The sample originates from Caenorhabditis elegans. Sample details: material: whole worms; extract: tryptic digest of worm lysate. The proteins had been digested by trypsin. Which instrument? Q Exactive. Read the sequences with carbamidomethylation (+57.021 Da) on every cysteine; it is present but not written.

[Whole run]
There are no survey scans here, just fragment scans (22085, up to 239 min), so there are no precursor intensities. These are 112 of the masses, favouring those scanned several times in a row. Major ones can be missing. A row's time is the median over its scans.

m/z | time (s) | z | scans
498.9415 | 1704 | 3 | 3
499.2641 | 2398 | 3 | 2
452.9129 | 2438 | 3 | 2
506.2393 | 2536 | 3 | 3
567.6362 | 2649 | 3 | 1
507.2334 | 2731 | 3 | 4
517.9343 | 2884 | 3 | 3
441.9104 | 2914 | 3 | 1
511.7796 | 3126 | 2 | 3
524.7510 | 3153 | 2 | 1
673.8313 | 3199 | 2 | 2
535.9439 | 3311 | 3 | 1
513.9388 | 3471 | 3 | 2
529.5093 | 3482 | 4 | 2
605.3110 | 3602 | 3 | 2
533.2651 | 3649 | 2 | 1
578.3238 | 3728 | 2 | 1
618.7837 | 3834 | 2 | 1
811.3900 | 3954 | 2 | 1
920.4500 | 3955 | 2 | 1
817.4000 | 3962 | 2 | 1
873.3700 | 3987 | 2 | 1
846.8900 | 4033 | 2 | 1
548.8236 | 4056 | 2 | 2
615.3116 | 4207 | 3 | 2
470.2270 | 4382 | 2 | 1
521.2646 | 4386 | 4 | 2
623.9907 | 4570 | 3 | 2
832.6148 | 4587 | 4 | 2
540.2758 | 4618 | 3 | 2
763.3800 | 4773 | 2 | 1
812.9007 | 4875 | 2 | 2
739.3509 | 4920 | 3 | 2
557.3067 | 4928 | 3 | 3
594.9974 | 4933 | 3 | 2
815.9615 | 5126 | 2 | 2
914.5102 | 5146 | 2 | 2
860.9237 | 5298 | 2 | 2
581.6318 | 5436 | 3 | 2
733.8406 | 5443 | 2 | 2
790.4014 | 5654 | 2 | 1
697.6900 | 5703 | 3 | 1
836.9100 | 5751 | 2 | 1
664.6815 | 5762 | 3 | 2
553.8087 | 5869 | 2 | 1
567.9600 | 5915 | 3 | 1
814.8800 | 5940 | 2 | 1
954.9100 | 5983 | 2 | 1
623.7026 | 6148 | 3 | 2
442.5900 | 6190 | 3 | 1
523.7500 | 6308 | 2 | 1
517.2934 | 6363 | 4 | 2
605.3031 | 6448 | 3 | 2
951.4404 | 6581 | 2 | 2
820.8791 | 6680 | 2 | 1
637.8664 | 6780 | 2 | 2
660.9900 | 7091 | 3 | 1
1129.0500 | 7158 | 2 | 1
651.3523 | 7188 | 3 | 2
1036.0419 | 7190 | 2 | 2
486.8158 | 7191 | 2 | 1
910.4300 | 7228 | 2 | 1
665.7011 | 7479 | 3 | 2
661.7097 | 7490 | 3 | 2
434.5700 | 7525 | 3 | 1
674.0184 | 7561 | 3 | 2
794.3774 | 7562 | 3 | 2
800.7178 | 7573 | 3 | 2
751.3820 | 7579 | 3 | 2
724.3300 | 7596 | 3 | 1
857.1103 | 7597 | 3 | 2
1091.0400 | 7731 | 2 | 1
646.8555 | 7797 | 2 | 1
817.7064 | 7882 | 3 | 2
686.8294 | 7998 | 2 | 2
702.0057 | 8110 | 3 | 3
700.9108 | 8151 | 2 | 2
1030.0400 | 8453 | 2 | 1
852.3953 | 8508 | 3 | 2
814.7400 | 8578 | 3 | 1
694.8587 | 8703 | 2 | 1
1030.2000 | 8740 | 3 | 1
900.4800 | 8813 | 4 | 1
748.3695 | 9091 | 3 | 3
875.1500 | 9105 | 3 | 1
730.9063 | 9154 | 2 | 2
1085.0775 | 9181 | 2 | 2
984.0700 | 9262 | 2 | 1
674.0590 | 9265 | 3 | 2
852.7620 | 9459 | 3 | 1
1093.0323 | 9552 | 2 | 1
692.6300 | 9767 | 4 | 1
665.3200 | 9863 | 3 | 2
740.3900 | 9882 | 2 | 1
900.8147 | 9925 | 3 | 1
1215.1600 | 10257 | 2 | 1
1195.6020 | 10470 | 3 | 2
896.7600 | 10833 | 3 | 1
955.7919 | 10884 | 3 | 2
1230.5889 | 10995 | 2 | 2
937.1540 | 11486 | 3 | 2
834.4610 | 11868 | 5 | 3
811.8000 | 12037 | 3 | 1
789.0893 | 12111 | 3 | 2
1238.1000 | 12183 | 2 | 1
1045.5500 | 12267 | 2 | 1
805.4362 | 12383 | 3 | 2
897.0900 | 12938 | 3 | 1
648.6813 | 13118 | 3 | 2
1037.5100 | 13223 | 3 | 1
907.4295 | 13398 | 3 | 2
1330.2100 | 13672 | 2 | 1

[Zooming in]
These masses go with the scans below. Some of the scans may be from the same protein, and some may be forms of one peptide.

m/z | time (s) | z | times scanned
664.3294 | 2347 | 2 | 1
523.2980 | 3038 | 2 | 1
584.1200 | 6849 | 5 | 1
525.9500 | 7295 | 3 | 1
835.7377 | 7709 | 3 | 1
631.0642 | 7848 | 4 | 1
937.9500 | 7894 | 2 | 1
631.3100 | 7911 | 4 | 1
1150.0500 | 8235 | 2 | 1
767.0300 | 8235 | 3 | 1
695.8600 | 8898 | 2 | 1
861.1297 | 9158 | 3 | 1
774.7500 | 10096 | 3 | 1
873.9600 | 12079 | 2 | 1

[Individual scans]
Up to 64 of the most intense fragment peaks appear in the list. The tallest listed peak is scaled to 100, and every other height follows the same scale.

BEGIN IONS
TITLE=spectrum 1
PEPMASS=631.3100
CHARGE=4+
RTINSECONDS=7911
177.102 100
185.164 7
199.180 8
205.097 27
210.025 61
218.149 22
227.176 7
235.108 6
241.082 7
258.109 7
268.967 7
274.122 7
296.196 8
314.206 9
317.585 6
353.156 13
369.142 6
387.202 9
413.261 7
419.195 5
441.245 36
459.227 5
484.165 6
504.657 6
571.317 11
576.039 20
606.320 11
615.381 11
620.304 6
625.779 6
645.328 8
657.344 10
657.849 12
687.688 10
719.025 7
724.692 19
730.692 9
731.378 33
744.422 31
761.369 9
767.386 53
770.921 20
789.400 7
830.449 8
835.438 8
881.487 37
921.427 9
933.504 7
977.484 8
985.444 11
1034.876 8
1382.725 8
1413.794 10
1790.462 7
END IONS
Best hit: GFQEQDFEKVGDFIHEGVQIAK selected as M+1
Confidence in the match: about even, 40%
Alternatives: GFQ[Deamidated]EQDFEKVGDFIHEGVQIAK (less likely, 25%); GFQEQ[Deamidated]DFEKVGDFIHEGVQIAK (less likely, 20%)
Deamidation and a 13C precursor both add about 1 Da.
Identified fragments (best match):
a2	177.102
b2	205.097
y2	218.149
internal QE	258.109
y3-NH3	314.206
y8(2+)	441.245
y10(2+)	571.317
y16(3+)	606.320
y6	615.381
y12(2+)	657.344
y12(2+) M+1	657.849
y7	744.422
y14(2+)	770.921
y15(2+)	835.438
y8	881.487

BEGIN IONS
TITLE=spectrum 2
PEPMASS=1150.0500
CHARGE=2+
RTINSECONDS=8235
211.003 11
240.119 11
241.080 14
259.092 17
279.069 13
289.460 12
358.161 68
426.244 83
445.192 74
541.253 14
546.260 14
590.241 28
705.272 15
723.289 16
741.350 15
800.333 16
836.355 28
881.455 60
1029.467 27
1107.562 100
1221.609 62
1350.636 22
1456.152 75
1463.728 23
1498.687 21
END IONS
Best hit: [Acetyl]-SEVSYDILENPEPNSHLWK
Confidence in the match: almost certain, 99%
Identified fragments:
b2-H2O	241.080
b2	259.092
b3	358.161
b4	445.192
b5-H2O	590.241
b6-H2O	705.272
b6	723.289
b7	836.355
y7	881.455
y9	1107.562
y10	1221.609
y11	1350.636
y12	1463.728
b13-NH3	1498.687

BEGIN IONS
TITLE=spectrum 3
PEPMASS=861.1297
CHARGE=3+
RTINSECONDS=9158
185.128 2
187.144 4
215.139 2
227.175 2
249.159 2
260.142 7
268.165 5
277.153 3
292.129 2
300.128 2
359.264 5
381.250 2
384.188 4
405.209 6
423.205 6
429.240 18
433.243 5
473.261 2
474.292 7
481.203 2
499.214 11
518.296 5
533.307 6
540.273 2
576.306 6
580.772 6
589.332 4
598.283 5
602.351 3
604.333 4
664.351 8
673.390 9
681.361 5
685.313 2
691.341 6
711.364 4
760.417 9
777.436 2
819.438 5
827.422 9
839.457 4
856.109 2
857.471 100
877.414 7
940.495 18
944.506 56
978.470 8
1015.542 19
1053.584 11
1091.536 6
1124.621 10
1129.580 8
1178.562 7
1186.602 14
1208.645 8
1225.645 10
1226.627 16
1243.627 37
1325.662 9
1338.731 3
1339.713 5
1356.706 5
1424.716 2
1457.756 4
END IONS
Best hit: MKYLGAYLLATLGGNASPSAQDVLK
Confidence in the match: almost certain, 99%
Identified fragments:
internal LA	185.128
internal TL-CO	187.144
internal TL	215.139
internal LL	227.175
internal YL-CO	249.159
b2	260.142
internal YL	277.153
internal GAY	292.129
internal GGNA	300.128
y3	359.264
internal PSAQ	384.188
b7-H2O(2+)	405.209
b3	423.205
y8(2+)	429.240
y4	474.292
internal PSAQD	499.214
internal PSAQDV	598.283
y5	602.351
b11-H2O(2+)	604.333
b6	664.351
y6	673.390
y7	760.417
b16(2+)	819.438
b7	827.422
y8-H2O	839.457
y8	857.471
b8	940.495
y9	944.506
y10	1015.542
b9	1053.584
b10	1124.621
y11	1129.580
y12	1186.602
b11-NH3	1208.645
y13	1243.627
b12	1338.731
y14	1356.706
y15	1457.756

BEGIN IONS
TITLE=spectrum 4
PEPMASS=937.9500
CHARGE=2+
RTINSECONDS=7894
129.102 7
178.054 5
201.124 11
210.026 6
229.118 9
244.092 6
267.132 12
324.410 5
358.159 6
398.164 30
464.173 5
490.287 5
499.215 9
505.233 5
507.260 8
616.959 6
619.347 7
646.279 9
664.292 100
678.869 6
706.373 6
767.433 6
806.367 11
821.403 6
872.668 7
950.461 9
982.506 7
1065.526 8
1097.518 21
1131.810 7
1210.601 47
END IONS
Best hit: VEEFSTKFEIPGNETF selected as M+1
Confidence in the match: highly likely, 90%
Identified fragments:
a2	201.124
b2	229.118
internal NE	244.092
y2	267.132
b3	358.159
internal PGNE	398.164
internal PGNET	499.215
b4	505.233
y6-H2O	646.279
y6	664.292
b7	821.403
b8-H2O	950.461
b9	1097.518
b10	1210.601

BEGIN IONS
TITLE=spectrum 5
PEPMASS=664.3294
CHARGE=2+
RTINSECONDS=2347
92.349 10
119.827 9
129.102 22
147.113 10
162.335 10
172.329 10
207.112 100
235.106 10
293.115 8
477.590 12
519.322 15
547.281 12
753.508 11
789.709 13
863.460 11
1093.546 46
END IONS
Best hit: SFTETNEPFKK
Confidence in the match: highly likely, 90%
Identified fragments:
y1-H2O	129.102
y1	147.113
a2	207.112
b2	235.106
y4	519.322
y9(2+)	547.281
y7	863.460
y9	1093.546

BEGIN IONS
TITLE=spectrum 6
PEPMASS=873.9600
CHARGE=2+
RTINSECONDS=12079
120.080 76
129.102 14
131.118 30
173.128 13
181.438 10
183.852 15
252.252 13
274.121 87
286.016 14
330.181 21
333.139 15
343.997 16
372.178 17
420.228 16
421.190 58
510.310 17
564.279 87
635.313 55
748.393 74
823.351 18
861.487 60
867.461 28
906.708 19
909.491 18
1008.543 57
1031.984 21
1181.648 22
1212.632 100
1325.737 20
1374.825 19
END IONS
Best hit: ICFLGFFLLAPEYR selected as M+1
Confidence in the match: almost certain, 99%
Identified fragments:
F immonium	120.080
b2	274.121
b3	421.190
y4	564.279
y5	635.313
y6	748.393
y7	861.487
y8	1008.543
y10	1212.632
y11	1325.737

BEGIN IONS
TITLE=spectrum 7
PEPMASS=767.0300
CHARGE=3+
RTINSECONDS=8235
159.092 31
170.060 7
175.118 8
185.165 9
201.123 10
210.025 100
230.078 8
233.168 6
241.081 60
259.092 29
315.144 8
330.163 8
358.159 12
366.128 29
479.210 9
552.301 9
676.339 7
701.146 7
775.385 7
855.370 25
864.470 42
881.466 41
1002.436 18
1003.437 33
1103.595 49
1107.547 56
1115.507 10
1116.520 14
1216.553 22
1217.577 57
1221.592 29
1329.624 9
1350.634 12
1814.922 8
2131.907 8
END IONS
The same neutral mass as scan 2, in a different charge state and at about the same time. Shared peaks include that scan's b2, b3, y7, y9, y10 and y11.
Best hit: [Acetyl]-SEVSYDILENPEPNSHLWK
Confidence in the match: highly likely, 90%
Identified fragments:
W immonium	159.092
b2-H2O	241.081
b2	259.092
a3	330.163
b3	358.159
internal SYD	366.128
internal EVSY	479.210
y7	881.466
y9	1107.547
y10	1221.592
y11	1350.634

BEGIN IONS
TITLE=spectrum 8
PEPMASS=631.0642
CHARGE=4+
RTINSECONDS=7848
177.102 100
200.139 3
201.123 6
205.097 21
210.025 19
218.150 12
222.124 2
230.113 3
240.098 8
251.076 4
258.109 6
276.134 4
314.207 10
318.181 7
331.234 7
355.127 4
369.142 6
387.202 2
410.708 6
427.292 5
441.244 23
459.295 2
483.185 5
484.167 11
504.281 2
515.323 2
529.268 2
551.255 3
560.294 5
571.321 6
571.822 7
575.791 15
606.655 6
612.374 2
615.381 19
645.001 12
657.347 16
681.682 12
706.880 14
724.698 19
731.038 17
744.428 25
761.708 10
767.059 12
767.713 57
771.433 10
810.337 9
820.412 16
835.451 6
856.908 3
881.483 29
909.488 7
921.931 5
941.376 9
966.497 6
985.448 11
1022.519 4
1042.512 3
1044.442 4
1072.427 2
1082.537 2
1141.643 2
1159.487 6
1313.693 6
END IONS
Best hit: GFQEQDFEKVGDFIHEGVQIAK
Confidence in the match: almost certain, 99%
Identified fragments:
a2	177.102
y2-H2O	200.139
y2-NH3	201.123
b2	205.097
y2	218.150
internal QE-CO	230.113
internal QE-H2O	240.098
internal QE	258.109
internal FQ	276.134
y3-NH3	314.207
y3	331.234
y8(2+)	441.244
y4	459.295
internal FEKV	504.281
y10(2+)	571.321
y10(2+) M+1	571.822
y6	615.381
y12(2+)	657.347
y13(2+)	706.880
y7	744.428
y15(2+)	835.451
y8	881.483
y17(2+)	966.497
y10	1141.643
y12	1313.693

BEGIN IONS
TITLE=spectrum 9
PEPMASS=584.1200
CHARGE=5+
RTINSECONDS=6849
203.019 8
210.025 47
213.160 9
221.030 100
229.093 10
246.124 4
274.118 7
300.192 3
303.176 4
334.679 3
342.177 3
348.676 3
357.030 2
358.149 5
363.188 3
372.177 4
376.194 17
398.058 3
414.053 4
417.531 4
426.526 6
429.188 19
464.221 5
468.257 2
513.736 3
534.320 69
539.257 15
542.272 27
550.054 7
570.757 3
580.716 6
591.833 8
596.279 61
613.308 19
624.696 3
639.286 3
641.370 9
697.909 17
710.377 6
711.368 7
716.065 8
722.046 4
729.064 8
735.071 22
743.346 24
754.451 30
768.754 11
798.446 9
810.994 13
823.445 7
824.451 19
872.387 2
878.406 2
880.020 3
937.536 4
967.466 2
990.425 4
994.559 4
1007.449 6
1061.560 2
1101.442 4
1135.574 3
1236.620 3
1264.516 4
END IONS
Best hit: HGYALATGGTDNHLLLVDLRPIGVEGAR selected as M+1
Confidence in the match: more likely than not, 70%
Alternatives: HGYALATGGTDN[Deamidated]HLLLVDLRPIGVEGAR (less likely, 15%)
Deamidation and a 13C precursor both add about 1 Da.
Identified fragments (best match):
y3	303.176
b7-H2O(2+)	348.676
b3	358.149
b4	429.188
b11-H2O(2+)	513.736
y10(2+)	534.320
b5	542.272
b12-H2O(2+)	570.757
y11(2+)	591.833
b6	613.308
y17(3+)	624.696
b13-H2O(2+)	639.286
y12(2+)	641.370
y13(2+)	697.909
y14(2+)	754.451
y8	798.446
y15(2+)	810.994

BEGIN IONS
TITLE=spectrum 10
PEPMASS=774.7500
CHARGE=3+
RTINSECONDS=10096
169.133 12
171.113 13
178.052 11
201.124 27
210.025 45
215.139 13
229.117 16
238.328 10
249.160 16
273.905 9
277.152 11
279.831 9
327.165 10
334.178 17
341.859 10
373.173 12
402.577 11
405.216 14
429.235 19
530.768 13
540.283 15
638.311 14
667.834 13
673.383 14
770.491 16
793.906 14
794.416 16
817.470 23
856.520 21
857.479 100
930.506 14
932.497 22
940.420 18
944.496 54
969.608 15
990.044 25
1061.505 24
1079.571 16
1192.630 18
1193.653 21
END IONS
Compared with scan 3, the neutral mass is about 259.14 Da lighter. Shared peaks include that scan's y6, y8, y8(2+) and y9. Moved by the same mass: that scan's b6 to 405.216 (b4 here).
Best hit: YLGAYLLATLGGNASPSAQDVLK
Confidence in the match: highly likely, 90%
Identified fragments:
a2	249.160
b2	277.152
b3	334.178
b4	405.216
y8(2+)	429.235
y6	673.383
y8	857.479
y9	944.496
b12	1193.653

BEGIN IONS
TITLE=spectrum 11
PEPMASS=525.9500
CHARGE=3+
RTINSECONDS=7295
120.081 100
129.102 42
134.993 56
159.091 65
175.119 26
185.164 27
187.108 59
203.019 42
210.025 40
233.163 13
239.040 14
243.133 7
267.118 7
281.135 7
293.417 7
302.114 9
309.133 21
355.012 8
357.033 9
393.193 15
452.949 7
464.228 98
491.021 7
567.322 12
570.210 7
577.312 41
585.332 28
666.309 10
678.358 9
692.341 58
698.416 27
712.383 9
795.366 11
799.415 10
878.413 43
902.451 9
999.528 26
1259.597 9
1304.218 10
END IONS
Best hit: GKGVGSVIWDIAMSR
Confidence in the match: almost certain, 99%
Identified fragments:
W immonium	159.091
y1	175.119
internal SV	187.108
internal WD	302.114
y3	393.193
y4	464.228
b7-H2O	567.322
y5	577.312
b7	585.332
y6	692.341
b8	698.416
y7	878.413
b10	999.528

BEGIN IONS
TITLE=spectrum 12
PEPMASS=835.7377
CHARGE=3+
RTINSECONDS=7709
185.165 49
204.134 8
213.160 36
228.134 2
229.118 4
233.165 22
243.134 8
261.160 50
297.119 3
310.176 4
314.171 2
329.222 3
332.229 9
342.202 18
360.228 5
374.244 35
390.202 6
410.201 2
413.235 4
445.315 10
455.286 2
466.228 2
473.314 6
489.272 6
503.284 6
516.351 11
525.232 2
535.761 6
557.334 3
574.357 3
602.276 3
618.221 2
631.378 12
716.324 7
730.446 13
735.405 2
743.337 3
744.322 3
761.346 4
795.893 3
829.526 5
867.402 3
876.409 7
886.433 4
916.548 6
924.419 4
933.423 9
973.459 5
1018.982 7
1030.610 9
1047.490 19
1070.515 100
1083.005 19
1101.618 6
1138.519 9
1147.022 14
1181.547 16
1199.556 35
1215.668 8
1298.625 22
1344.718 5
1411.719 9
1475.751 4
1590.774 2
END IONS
Best hit: VLEAGGLDCDMENANSVVDALKGK
Confidence in the match: almost certain, 99%
Identified fragments:
a2	185.165
y2	204.134
b2	213.160
internal GGL	228.134
internal LEA	314.171
y3	332.229
b3	342.202
b4	413.235
y4	445.315
y5	516.351
y6	631.378
y7	730.446
y15(2+)	795.893
y16-NH3(2+)	867.402
y9	916.548
y17-H2O(2+)	924.419
y17(2+)	933.423
y11	1101.618
y22-NH3(2+)	1138.519
y22(2+)	1147.022
y12	1215.668
y13	1344.718
y14	1475.751
y15	1590.774
Likely co-fragmented peptide: LFLVEPSGLNYEYK (2+), giving b2 261.160, y2 310.176, b3 374.244, b4 473.314, y5 716.324, y7 886.433, y8 973.459, y9 1070.515, y10 1199.556, y11 1298.625, y12 1411.719

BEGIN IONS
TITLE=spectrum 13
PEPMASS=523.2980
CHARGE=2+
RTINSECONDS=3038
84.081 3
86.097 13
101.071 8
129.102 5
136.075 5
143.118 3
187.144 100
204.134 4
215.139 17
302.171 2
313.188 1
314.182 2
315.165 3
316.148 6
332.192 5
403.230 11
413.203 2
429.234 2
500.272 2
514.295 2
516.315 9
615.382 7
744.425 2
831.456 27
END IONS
Best hit: TISEVIAQGK
Confidence in the match: almost certain, 99%
Identified fragments:
K-NH3 immonium	84.081
L/I immonium	86.097
Q immonium	101.071
y1-H2O	129.102
a2	187.144
y2	204.134
b2	215.139
b3	302.171
internal IAQ	313.188
y3-H2O	314.182
y3-NH3	315.165
internal SEV	316.148
y3	332.192
y4	403.230
b4-H2O	413.203
internal ISEV	429.234
p-H2O(2+)	514.295
y5	516.315
y6	615.382
y7	744.425
y8	831.456

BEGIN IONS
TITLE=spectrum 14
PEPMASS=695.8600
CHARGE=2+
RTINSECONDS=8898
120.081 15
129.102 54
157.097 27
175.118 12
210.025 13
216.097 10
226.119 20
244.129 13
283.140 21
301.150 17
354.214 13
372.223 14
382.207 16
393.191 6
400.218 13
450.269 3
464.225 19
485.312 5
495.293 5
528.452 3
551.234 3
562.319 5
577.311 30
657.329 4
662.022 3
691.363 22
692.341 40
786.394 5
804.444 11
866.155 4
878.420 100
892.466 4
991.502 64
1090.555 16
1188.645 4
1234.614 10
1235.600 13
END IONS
Relative to scan 11, this peptide measures about 185.12 Da lighter. Recurring here: that scan's y1, y3, y4, y5, y6 and y7. Moved by the same mass: scan 11's b7 to 400.218 (b5 here).
Best hit: GVGSVIWDIAMSR
Confidence in the match: almost certain, 99%
Identified fragments:
a2	129.102
b2	157.097
y1	175.118
internal VGS-H2O	226.119
internal VGS	244.129
b4-H2O	283.140
b4	301.150
a5	372.223
b5-H2O	382.207
y3	393.191
b5	400.218
y4	464.225
b6-H2O	495.293
y5	577.311
y6	692.341
y7	878.420
y8	991.502
y11	1234.614

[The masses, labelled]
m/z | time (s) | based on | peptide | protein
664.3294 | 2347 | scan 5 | SFTETNEPFKK | mel-32
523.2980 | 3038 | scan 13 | TISEVIAQGK | rplp-2.1
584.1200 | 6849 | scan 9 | HGYALATGGTDNHLLLVDLRPIGVEGAR selected as M+1 (uncertain) | mel-32
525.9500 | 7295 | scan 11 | GKGVGSVIWDIAMSR | F36G3.2
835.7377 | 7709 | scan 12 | VLEAGGLDCDMENANSVVDALKGK | rplp-2.1
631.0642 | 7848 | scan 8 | GFQEQDFEKVGDFIHEGVQIAK | mel-32
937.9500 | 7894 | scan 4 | VEEFSTKFEIPGNETF selected as M+1 | mel-32
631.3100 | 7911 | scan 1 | GFQEQDFEKVGDFIHEGVQIAK selected as M+1 (uncertain) | mel-32
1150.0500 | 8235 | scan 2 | [Acetyl]-SEVSYDILENPEPNSHLWK | F36G3.2
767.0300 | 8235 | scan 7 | [Acetyl]-SEVSYDILENPEPNSHLWK | F36G3.2
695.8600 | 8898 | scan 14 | GVGSVIWDIAMSR | F36G3.2
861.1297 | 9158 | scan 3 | MKYLGAYLLATLGGNASPSAQDVLK | rplp-2.1
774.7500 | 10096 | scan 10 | YLGAYLLATLGGNASPSAQDVLK | rplp-2.1
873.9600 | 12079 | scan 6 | ICFLGFFLLAPEYR selected as M+1 | F36G3.2

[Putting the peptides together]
- Scans 1, 4, 5, 8 and 9: 4 peptides of Serine hydroxymethyltransferase (mel-32, P50432). These scans cover residues 370-397, 437-458, 473-483 and 492-507 of its 507 residues.
- Scans 2, 6, 7, 11 and 14: 4 peptides of Uncharacterized protein F36G3.2 (F36G3.2, Q09318). These scans cover residues 2-20 and 74-102 of its 313 residues.
- Scans 3, 10, 12 and 13: 4 peptides of Large ribosomal subunit protein P2 (rplp-2.1, O01504). These scans cover residues 1-59 of its 107 residues.